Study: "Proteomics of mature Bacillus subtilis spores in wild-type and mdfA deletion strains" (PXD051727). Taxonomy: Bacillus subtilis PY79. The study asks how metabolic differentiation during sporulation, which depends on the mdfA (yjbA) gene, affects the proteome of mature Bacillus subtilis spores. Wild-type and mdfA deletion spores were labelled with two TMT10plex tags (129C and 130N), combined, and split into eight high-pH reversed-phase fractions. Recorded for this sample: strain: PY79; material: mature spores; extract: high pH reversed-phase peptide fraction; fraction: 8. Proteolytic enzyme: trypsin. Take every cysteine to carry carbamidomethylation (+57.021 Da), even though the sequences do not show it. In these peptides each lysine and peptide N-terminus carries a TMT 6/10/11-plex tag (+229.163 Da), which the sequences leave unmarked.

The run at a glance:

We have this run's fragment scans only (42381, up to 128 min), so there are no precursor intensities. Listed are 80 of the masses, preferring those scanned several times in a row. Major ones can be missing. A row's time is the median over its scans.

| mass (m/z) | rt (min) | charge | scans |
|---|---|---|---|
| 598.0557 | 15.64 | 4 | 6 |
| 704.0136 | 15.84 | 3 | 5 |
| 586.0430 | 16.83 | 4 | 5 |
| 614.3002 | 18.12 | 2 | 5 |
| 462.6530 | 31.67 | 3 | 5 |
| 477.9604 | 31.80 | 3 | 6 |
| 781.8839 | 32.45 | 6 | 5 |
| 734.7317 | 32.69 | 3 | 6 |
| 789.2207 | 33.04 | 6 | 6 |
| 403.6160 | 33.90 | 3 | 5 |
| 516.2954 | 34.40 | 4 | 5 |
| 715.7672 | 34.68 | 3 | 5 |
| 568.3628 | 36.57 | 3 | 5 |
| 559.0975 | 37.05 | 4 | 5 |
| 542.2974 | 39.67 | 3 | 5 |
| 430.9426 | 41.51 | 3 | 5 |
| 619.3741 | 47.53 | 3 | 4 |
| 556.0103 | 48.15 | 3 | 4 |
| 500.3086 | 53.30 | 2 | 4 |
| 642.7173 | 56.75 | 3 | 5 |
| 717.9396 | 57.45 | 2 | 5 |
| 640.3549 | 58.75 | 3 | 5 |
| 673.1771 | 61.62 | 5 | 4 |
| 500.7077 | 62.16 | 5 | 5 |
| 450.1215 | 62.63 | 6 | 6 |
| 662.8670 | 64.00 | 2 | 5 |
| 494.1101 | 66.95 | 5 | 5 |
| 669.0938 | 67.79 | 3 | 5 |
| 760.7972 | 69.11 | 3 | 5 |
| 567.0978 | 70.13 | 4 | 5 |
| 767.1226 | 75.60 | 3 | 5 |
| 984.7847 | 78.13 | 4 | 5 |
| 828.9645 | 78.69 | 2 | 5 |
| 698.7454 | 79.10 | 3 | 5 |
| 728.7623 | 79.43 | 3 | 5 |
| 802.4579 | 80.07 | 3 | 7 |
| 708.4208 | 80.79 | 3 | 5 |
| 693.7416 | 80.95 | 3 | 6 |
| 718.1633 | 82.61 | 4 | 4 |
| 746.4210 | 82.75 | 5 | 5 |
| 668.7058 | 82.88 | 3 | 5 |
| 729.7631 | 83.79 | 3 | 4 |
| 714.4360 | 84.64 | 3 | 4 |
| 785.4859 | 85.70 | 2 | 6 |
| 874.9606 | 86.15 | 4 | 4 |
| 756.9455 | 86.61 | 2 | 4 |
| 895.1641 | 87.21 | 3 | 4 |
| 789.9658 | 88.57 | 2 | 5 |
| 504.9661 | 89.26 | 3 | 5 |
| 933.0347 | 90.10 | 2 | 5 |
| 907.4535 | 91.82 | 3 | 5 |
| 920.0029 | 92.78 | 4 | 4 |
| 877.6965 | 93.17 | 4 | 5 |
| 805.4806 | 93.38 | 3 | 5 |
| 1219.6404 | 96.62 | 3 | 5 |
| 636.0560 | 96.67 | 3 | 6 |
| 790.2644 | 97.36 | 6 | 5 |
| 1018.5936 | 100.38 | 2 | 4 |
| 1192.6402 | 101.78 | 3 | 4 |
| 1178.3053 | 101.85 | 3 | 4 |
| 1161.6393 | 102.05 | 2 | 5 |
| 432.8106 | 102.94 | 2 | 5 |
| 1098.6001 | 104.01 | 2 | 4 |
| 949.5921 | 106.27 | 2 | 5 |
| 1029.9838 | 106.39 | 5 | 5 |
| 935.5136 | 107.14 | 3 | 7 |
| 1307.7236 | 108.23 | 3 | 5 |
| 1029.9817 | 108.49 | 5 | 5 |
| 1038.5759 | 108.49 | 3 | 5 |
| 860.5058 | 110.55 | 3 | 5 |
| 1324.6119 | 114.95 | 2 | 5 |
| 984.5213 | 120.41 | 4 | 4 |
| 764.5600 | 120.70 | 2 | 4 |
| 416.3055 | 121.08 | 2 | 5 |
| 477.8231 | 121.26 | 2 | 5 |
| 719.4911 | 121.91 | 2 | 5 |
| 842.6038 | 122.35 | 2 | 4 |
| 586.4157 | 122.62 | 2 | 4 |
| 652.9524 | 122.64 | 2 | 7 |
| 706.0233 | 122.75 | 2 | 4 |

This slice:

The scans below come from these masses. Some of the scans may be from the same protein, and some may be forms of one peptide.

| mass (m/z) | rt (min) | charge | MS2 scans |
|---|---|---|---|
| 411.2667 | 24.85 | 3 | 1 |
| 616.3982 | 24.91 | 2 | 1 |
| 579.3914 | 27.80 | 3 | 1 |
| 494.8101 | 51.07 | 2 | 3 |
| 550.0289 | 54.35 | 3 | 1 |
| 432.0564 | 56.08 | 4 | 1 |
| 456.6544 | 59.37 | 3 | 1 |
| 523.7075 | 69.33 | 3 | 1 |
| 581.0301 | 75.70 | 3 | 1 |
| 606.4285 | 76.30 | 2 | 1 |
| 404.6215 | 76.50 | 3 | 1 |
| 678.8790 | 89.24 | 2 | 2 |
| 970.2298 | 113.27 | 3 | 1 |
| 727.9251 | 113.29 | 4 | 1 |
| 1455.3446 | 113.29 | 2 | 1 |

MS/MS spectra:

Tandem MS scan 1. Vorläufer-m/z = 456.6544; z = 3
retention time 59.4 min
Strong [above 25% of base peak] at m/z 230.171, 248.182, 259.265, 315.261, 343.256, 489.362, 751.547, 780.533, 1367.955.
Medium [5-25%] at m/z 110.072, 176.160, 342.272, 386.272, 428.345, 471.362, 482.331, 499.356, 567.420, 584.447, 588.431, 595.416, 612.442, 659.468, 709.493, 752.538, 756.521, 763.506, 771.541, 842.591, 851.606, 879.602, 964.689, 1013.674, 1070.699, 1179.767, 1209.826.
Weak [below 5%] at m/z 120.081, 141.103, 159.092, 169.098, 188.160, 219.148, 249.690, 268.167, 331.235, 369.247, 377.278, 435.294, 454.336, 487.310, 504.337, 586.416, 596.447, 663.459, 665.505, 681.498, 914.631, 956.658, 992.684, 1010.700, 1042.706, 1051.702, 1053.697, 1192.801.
What each peak is: {"y2": 489.362, "y3": 588.431, "y4": 659.468, "y5": 756.521, "b1": 386.272, "b2": 499.356, "b3": 612.442, "b4": 709.493, "b5": 780.533, "b6": 879.602, "b7": 992.684, "b2-NH3": 482.331, "b3-NH3": 595.416, "b5-NH3": 763.506, "a2": 471.362, "a3": 584.447, "a4": 681.498, "a5": 752.538, "a6": 851.606, "a7": 964.689, "precursor": 1367.955, "int. PAV": 268.167, "whole tag": 230.171}
Proposed sequence: RLIPAVLK (0.99)
Protein: DEAD-box ATP-dependent RNA helicase CshB (cshB, P54475)

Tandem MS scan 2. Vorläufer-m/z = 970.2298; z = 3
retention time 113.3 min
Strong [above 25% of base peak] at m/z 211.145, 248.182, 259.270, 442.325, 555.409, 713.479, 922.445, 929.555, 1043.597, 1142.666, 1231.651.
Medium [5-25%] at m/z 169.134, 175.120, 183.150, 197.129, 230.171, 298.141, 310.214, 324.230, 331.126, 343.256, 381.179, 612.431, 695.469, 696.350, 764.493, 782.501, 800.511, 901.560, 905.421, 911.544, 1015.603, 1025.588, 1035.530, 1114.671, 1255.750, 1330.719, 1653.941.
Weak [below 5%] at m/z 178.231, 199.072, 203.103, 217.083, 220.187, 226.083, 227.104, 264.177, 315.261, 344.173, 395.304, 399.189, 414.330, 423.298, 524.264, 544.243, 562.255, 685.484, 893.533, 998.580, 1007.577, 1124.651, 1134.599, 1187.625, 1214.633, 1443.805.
What each peak is: {"y1": 175.120, "y3": 524.264, "y5": 696.350, "y7": 922.445, "y8": 1035.530, "y9": 1134.599, "y10": 1231.651, "y11": 1330.719, "y12": 1443.805, "y14": 1653.941, "b1": 343.256, "b2": 442.325, "b3": 555.409, "b4": 612.431, "b5": 713.479, "b6": 800.511, "b7": 929.555, "b8": 1043.597, "b9": 1142.666, "b10": 1255.750, "y2-NH3": 344.173, "y7-NH3": 905.421, "y10-NH3": 1214.633, "b5-H2O": 695.469, "b6-H2O": 782.501, "b7-H2O": 911.544, "b8-H2O": 1025.588, "b9-H2O": 1124.651, "a1": 315.261, "a2": 414.330, "a5": 685.484, "a7": 901.560, "a8": 1015.603, "a9": 1114.671, "int. VP-CO": 169.134, "int. IP-CO": 183.150, "int. VP": 197.129, "int. SE-H2O": 199.072, "int. IP": 211.145, "int. SE": 217.083, "int. PE": 227.104, "int. PEA": 298.141, "int. VIP": 310.214, "int. IPL": 324.230, "int. SEN": 331.126, "int. PEAT": 399.189, "int. VIPL": 423.298, "int. PEATY": 562.255, "whole tag": 230.171}
Proposed sequence: LVIGTSENVIPLIVPVLPEATYWR (0.99)
Protein: ADP-dependent (S)-NAD(P)H-hydrate dehydratase (nnrD, P94368)

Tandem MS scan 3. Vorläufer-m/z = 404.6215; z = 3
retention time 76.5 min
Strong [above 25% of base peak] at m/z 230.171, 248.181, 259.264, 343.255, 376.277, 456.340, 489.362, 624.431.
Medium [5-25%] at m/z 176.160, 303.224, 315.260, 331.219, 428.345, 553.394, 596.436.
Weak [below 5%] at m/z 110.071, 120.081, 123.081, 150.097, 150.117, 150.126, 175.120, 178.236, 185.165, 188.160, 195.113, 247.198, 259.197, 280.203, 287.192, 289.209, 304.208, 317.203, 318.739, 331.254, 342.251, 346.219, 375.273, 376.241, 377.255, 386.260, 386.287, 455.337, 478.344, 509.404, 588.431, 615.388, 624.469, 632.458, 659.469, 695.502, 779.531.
Against scan 1, this peptide measures about 156.10 Da lighter. Recurring here: scan 1's y2, y3 and y4. Shifted by that mass: scan 1's b2 to 343.255 (b1 here), b3 to 456.340 (b2 here), b4 to 553.394 (b3 here), b5 to 624.431 (b4 here).
What each peak is: {"y1": 376.277, "y2": 489.362, "y3": 588.431, "y4": 659.469, "b1": 343.255, "b2": 456.340, "b3": 553.394, "b4": 624.431, "a1": 315.260, "a2": 428.345, "a4": 596.436, "whole tag": 230.171}
Proposed sequence: LIPAVLK (0.98)
Protein: DEAD-box ATP-dependent RNA helicase CshB (cshB, P54475)

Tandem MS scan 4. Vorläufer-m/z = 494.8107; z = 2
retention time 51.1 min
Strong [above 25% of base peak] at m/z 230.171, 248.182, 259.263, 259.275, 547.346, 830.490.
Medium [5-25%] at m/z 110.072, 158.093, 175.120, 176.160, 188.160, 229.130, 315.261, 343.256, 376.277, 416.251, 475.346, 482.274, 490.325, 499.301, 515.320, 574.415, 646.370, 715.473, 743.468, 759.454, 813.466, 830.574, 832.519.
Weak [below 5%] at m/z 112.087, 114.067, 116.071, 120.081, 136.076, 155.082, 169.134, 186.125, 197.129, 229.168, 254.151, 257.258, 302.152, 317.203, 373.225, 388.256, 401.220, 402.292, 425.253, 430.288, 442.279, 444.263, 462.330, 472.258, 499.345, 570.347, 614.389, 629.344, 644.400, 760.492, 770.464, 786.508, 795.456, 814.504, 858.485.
What each peak is: {"y1": 175.120, "y4": 442.279, "y5": 499.301, "y6": 646.370, "b1": 343.256, "b2": 490.325, "b3": 547.346, "b4": 644.400, "b5": 743.468, "b6": 814.504, "y1-NH3": 158.093, "y2-NH3": 229.130, "y4-NH3": 425.253, "y5-NH3": 482.274, "y6-NH3": 629.344, "a1": 315.261, "a2": 462.330, "a5": 715.473, "a6": 786.508, "int. GPV": 254.151, "int. FGP": 302.152, "int. FGPV": 401.220, "imm(R-NH3)": 112.087, "imm(F)": 120.081, "whole tag": 230.171}
Proposed sequence: IFGPVAR (0.99)
Protein: Large ribosomal subunit protein uL14 (rplN, P12875)

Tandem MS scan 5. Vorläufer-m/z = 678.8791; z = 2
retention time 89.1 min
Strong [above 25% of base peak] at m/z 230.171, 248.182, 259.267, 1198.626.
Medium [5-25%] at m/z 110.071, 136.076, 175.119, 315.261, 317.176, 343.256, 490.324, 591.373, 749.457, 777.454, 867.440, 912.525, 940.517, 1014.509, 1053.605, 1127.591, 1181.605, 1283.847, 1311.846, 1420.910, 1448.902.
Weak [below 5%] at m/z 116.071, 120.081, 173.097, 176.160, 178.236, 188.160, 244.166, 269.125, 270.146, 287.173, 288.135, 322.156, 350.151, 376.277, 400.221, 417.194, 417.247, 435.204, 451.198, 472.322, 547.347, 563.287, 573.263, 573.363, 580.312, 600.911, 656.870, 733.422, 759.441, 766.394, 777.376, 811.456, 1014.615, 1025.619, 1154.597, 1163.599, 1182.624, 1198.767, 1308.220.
What each peak is: {"y1": 175.119, "y3": 417.247, "y4": 580.312, "y5": 766.394, "y6": 867.440, "y7": 1014.509, "b1": 343.256, "b2": 490.324, "b3": 591.373, "b4": 777.454, "b5": 940.517, "b6": 1053.605, "y3-NH3": 400.221, "y4-NH3": 563.287, "b3-H2O": 573.363, "b4-H2O": 759.441, "a1": 315.261, "a4": 749.457, "a5": 912.525, "int. FTW-H2O": 417.194, "int. FTW": 435.204, "int. TWY": 451.198, "imm(F)": 120.081, "imm(Y)": 136.076, "whole tag": 230.171}
Proposed sequence: IFTWYLER (0.99)
Protein: Pantothenate kinase (coaA, P54556)

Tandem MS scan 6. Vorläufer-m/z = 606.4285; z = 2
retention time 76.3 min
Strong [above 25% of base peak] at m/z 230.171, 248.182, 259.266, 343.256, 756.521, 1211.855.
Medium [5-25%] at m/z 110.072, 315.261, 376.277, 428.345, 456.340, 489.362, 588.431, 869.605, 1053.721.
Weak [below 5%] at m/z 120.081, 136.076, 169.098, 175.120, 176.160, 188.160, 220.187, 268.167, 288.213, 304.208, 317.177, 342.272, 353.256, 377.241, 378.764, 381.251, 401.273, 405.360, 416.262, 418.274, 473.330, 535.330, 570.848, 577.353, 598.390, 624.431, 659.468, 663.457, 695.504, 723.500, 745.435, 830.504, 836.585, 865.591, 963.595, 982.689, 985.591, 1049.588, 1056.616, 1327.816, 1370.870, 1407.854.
The same neutral mass as scan 3, in a different charge state and at about the same time. Recurring here: scan 3's b1, b2, b4, y1, y2, y3 and y4.
What each peak is: {"y1": 376.277, "y2": 489.362, "y3": 588.431, "y4": 659.468, "y5": 756.521, "y5 2+": 378.764, "y6": 869.605, "b1": 343.256, "b2": 456.340, "b4": 624.431, "b5": 723.500, "b6": 836.585, "a1": 315.261, "a2": 428.345, "a5": 695.504, "precursor": 1211.855, "int. PAV": 268.167, "int. IPAV": 381.251, "whole tag": 230.171}
Proposed sequence: LIPAVLK (0.99)
Protein: DEAD-box ATP-dependent RNA helicase CshB (cshB, P54475)

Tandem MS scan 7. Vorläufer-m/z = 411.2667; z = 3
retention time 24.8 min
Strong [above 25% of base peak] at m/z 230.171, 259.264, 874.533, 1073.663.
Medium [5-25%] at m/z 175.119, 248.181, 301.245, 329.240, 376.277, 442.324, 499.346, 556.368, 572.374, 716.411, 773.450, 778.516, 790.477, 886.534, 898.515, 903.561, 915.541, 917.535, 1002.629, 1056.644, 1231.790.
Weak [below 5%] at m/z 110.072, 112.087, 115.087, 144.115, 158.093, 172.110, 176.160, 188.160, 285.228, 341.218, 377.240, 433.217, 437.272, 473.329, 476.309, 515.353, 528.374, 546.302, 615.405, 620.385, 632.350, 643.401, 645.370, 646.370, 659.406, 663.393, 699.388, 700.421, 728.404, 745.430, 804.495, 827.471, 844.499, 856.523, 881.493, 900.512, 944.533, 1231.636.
What each peak is: {"y1": 376.277, "y6": 790.477, "y7": 903.561, "b1": 329.240, "b2": 442.324, "b3": 499.346, "b4": 556.368, "b5": 643.401, "b6": 700.421, "b7": 856.523, "y2-NH3": 515.353, "y3-NH3": 572.374, "y4-NH3": 659.406, "y6-NH3": 773.450, "y7-NH3": 886.534, "a1": 301.245, "a4": 528.374, "a5": 615.405, "precursor": 1231.790, "imm(R-NH3)": 112.087, "whole tag": 230.171}
Proposed sequence: VLGGSGRK (0.99)
Protein: Large ribosomal subunit protein uL14 (rplN, P12875)

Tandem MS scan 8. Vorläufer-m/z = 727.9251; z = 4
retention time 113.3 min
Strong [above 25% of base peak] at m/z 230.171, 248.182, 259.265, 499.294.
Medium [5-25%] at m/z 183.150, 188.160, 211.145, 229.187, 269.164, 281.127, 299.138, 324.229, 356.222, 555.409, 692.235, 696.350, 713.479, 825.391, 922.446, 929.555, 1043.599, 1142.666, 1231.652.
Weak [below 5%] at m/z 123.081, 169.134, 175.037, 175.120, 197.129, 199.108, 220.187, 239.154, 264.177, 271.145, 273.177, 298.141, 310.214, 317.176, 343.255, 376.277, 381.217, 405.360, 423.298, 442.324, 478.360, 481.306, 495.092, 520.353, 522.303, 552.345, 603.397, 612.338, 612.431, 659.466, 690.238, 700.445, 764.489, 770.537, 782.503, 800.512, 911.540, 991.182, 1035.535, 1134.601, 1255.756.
Same neutral mass as scan 2, at another charge and at about the same time. Recurring here: scan 2's b9, b10, y1, y5, y7, y8, y9 and y10.
What each peak is: {"y1": 175.120, "y5": 696.350, "y6": 825.391, "y7": 922.446, "y8": 1035.535, "y9": 1134.601, "y10": 1231.652, "b1": 343.255, "b2": 442.324, "b3": 555.409, "b4": 612.431, "b5": 713.479, "b6": 800.512, "b7": 929.555, "b8": 1043.599, "b9": 1142.666, "b10": 1255.756, "b6-H2O": 782.503, "b7-H2O": 911.540, "int. PEA": 298.141, "int. VIP": 310.214, "int. IPL": 324.229, "int. VIPL": 423.298, "int. PLIVP": 520.353, "whole tag": 230.171}
Proposed sequence: LVIGTSENVIPLIVPVLPEATYWR (0.99)
Protein: ADP-dependent (S)-NAD(P)H-hydrate dehydratase (nnrD, P94368)

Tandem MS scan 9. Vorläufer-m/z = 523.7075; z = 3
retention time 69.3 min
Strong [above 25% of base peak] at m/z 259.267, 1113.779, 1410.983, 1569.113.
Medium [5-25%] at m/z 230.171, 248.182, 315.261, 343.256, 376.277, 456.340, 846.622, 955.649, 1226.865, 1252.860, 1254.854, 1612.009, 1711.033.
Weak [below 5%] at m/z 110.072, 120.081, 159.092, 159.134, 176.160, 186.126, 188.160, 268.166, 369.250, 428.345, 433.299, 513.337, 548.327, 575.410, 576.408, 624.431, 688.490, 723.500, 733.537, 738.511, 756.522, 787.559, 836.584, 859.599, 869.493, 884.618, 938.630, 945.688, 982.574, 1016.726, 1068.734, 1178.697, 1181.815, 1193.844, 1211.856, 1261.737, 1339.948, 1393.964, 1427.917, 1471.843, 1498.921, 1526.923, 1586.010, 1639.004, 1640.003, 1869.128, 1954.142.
Relative to scan 3, this peptide measures about 357.26 Da heavier. The peaks in common include scan 3's b1, b2, b4 and y1. Shifted by that mass: that scan's y2 to 846.622 (y3 here), y3 to 945.688 (y4 here), y4 to 1016.726 (y5 here).
What each peak is: {"y1": 376.277, "y2": 733.537, "y3": 846.622, "y4": 945.688, "y5": 1016.726, "y6": 1113.779, "y7": 1226.865, "b1": 343.256, "b2": 456.340, "b4": 624.431, "b5": 723.500, "b6": 836.584, "b7": 1193.844, "a1": 315.261, "a2": 428.345, "precursor": 1569.113, "int. PAV": 268.166, "int. PAVLK": 738.511, "whole tag": 230.171}
Proposed sequence: LIPAVLKK (0.99)
Protein: DEAD-box ATP-dependent RNA helicase CshB (cshB, P54475)

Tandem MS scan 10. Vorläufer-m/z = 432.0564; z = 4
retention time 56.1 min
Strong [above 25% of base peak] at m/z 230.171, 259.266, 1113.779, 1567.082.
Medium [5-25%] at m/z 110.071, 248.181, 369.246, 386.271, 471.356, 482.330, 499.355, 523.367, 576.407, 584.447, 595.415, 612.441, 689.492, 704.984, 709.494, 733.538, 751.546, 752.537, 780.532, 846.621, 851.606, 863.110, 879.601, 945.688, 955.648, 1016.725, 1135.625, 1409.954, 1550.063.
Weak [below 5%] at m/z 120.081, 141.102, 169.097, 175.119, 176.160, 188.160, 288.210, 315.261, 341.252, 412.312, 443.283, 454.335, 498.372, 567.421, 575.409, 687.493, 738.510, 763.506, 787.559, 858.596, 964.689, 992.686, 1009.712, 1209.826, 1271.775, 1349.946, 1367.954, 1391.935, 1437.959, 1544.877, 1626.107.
Against scan 9, the neutral mass is about 156.10 Da heavier. Shared peaks include scan 9's y2, y3, y4, y5 and y6. Shifted by that mass: scan 9's b1 to 499.355 (b2 here), b2 to 612.441 (b3 here), b4 to 780.532 (b5 here), b5 to 879.601 (b6 here), b6 to 992.686 (b7 here).
What each peak is: {"y2": 733.538, "y3": 846.621, "y4": 945.688, "y5": 1016.725, "y6": 1113.779, "b1": 386.271, "b2": 499.355, "b3": 612.441, "b4": 709.494, "b5": 780.532, "b6": 879.601, "b7": 992.686, "b8": 1349.946, "y7-NH3": 1209.826, "b2-NH3": 482.330, "b3-NH3": 595.415, "b5-NH3": 763.506, "a3": 584.447, "a5": 752.537, "a6": 851.606, "a7": 964.689, "precursor 2+": 863.110, "int. PAVLK": 738.510, "whole tag": 230.171}
Proposed sequence: RLIPAVLKK (0.99)
Protein: DEAD-box ATP-dependent RNA helicase CshB (cshB, P54475)

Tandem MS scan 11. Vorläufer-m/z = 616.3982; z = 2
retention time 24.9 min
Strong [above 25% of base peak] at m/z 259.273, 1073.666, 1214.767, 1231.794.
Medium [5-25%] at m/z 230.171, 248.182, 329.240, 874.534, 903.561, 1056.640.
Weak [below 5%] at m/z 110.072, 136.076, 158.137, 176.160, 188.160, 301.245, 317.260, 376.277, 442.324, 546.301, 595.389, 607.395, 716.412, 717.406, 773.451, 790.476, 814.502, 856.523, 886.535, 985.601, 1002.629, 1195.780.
Same neutral mass as scan 7, in a different charge state and at about the same time. Recurring here: that scan's b1, b2, b7, y1, y6 and y7.
What each peak is: {"y1": 376.277, "y6": 790.476, "y7": 903.561, "b1": 329.240, "b2": 442.324, "b7": 856.523, "y6-NH3": 773.451, "y7-NH3": 886.535, "a1": 301.245, "precursor-H2O 2+": 607.395, "precursor": 1231.794, "whole tag": 230.171}
Proposed sequence: VLGGSGRK (0.90)
Protein: Large ribosomal subunit protein uL14 (rplN, P12875)

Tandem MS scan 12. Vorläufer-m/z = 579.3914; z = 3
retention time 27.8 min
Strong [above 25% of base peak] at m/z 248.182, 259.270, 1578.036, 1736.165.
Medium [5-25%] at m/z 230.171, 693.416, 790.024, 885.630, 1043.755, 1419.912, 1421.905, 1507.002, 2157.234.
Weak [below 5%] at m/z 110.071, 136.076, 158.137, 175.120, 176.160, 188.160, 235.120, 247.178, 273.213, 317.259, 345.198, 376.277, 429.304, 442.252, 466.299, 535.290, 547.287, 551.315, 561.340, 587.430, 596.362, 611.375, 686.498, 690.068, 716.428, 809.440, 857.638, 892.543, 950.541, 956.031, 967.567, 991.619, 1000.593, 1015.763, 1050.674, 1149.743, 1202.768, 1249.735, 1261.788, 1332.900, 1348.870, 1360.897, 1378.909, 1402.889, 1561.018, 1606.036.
What each peak is: {"y1": 376.277, "y3": 596.362, "y4": 693.416, "y5": 1050.674, "y6": 1149.743, "b1": 587.430, "b2": 686.498, "b3": 1043.755, "b6": 1360.897, "a3": 1015.763, "a6": 1332.900, "precursor": 1736.165, "imm(Y)": 136.076, "whole tag": 230.171}
Proposed sequence: KVKPGYK (0.90)
Protein: DEAD-box ATP-dependent RNA helicase CshB (cshB, P54475)

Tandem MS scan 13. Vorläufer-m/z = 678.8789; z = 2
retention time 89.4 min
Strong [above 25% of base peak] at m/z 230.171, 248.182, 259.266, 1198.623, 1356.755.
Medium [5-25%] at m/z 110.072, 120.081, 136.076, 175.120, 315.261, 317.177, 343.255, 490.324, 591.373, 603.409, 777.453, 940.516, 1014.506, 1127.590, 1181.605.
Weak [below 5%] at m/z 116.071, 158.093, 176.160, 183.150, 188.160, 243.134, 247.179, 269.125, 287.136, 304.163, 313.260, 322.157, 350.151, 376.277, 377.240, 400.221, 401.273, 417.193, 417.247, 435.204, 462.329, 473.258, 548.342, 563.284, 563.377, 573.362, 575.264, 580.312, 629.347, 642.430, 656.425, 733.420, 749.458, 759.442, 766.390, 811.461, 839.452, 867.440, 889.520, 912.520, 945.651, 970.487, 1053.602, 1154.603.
The same precursor as scan 5 and at about the same time. Shared peaks include scan 5's b5, b6, y1, y3, y4, y5, y6 and y7.
What each peak is: {"y1": 175.120, "y2": 304.163, "y3": 417.247, "y4": 580.312, "y5": 766.390, "y6": 867.440, "y7": 1014.506, "b1": 343.255, "b2": 490.324, "b3": 591.373, "b4": 777.453, "b5": 940.516, "b6": 1053.602, "y1-NH3": 158.093, "y2-NH3": 287.136, "y3-NH3": 400.221, "y4-NH3": 563.284, "b3-H2O": 573.362, "b4-H2O": 759.442, "a1": 315.261, "a2": 462.329, "a3": 563.377, "a4": 749.458, "a5": 912.520, "precursor": 1356.755, "int. FTW-H2O": 417.193, "int. FTW": 435.204, "imm(F)": 120.081, "imm(Y)": 136.076, "whole tag": 230.171}
Proposed sequence: IFTWYLER (0.99)
Protein: Pantothenate kinase (coaA, P54556)

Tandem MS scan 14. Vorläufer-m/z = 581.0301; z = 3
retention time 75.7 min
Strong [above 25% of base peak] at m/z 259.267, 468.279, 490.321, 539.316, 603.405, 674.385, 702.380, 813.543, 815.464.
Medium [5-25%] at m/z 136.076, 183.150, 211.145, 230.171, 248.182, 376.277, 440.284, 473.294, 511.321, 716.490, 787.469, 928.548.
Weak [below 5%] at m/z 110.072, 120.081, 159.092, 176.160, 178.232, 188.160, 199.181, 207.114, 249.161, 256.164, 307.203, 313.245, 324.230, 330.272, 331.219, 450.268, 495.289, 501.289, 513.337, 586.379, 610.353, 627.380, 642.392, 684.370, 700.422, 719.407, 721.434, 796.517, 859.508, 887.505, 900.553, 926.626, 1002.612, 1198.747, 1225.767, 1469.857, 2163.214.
What each peak is: {"y1": 376.277, "y2": 490.321, "y3": 603.405, "y4": 716.490, "y5": 813.543, "y6": 926.626, "b1": 331.219, "b2": 468.279, "b3": 539.316, "b4": 702.380, "b5": 815.464, "b6": 928.548, "y2-NH3": 473.294, "y3-NH3": 586.379, "y5-NH3": 796.517, "b2-H2O": 450.268, "b4-H2O": 684.370, "a2": 440.284, "a3": 511.321, "a4": 674.385, "a5": 787.469, "a6": 900.553, "int. LP-CO": 183.150, "int. LP": 211.145, "int. LLP": 324.230, "imm(H)": 110.072, "imm(Y)": 136.076, "whole tag": 230.171}
Proposed sequence: THAYLLPLLNK (0.99)
Protein: DEAD-box ATP-dependent RNA helicase CshB (cshB, P54475)

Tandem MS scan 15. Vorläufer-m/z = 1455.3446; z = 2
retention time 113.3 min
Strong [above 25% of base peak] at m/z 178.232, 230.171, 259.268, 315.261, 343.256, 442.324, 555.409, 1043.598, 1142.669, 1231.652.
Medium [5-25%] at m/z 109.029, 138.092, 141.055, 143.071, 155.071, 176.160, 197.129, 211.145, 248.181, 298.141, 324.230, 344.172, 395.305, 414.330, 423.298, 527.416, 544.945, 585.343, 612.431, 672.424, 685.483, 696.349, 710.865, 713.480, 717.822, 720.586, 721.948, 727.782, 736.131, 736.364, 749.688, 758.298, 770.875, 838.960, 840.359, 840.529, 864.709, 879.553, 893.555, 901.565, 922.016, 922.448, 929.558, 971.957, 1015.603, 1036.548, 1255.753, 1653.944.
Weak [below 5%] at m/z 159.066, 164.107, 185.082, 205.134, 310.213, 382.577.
What each peak is: {"y5": 696.349, "y7": 922.448, "y10": 1231.652, "y14": 1653.944, "b1": 343.256, "b2": 442.324, "b3": 555.409, "b4": 612.431, "b5": 713.480, "b7": 929.558, "b8": 1043.598, "b9": 1142.669, "b10": 1255.753, "y2-NH3": 344.172, "a1": 315.261, "a2": 414.330, "a3": 527.416, "a5": 685.483, "a7": 901.565, "a8": 1015.603, "int. VP": 197.129, "int. IP": 211.145, "int. PEA": 298.141, "int. VIP": 310.213, "int. IPL": 324.230, "int. VIPL": 423.298, "whole tag": 230.171}
Proposed sequence: LVIGTSENVIPLIVPVLPEATYWR as its M+1 isotope (0.99)
Protein: ADP-dependent (S)-NAD(P)H-hydrate dehydratase (nnrD, P94368)

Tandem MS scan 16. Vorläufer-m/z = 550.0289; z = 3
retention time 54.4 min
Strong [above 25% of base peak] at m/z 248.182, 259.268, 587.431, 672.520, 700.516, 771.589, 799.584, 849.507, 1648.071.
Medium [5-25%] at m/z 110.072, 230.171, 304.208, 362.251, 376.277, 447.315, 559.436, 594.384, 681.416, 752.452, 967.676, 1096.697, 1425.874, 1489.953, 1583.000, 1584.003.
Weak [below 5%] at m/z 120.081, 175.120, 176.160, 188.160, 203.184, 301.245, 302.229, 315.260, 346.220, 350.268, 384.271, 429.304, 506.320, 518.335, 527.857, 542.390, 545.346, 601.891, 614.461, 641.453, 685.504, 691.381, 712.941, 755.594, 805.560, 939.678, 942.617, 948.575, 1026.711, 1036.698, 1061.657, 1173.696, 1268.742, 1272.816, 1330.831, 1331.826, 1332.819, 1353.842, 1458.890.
What each peak is: {"y1": 376.277, "y2": 447.315, "y3": 594.384, "y4": 681.416, "y5": 752.452, "y6": 849.507, "y7": 948.575, "y8": 1061.657, "b1": 587.431, "b2": 700.516, "b3": 799.584, "b5": 967.676, "b6 2+": 527.857, "b8": 1272.816, "y2-H2O": 429.304, "b6-H2O": 1036.698, "a1": 559.436, "a2": 672.520, "a3": 771.589, "a5": 939.678, "imm(F)": 120.081, "whole tag": 230.171}
Proposed sequence: KIVPASFAK (0.99)
Protein: Gluconate permease (gntP, P12012)

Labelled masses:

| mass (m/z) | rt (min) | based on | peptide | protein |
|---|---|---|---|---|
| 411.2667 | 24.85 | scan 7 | VLGGSGRK | rplN |
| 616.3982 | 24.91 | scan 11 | VLGGSGRK | rplN |
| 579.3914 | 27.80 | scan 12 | KVKPGYK | cshB |
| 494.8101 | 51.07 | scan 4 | IFGPVAR | rplN |
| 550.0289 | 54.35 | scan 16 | KIVPASFAK | gntP |
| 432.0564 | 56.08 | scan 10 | RLIPAVLKK | cshB |
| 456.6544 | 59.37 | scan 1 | RLIPAVLK | cshB |
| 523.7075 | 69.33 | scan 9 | LIPAVLKK | cshB |
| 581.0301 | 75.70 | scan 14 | THAYLLPLLNK | cshB |
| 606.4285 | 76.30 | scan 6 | LIPAVLK | cshB |
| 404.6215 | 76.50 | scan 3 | LIPAVLK | cshB |
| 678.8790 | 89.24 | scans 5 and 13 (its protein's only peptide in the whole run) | IFTWYLER | coaA (rests on one peptide) |
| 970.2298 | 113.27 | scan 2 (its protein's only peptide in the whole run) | LVIGTSENVIPLIVPVLPEATYWR | nnrD (rests on one peptide) |
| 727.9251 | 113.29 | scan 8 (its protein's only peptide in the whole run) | LVIGTSENVIPLIVPVLPEATYWR | nnrD (rests on one peptide) |
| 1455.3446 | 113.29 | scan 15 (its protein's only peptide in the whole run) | LVIGTSENVIPLIVPVLPEATYWR as its M+1 isotope | nnrD (rests on one peptide) |

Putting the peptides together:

- Scans 1, 3, 6, 9, 10, 12 and 14: 6 peptides of DEAD-box ATP-dependent RNA helicase CshB (cshB, P54475). These scans cover residues 33-41, 55-65 and 409-415 of its 438 residues.
- Scans 4, 7 and 11: 2 peptides of Large ribosomal subunit protein uL14 (rplN, P12875). These scans cover residues 24-31 and 98-104 of its 122 residues.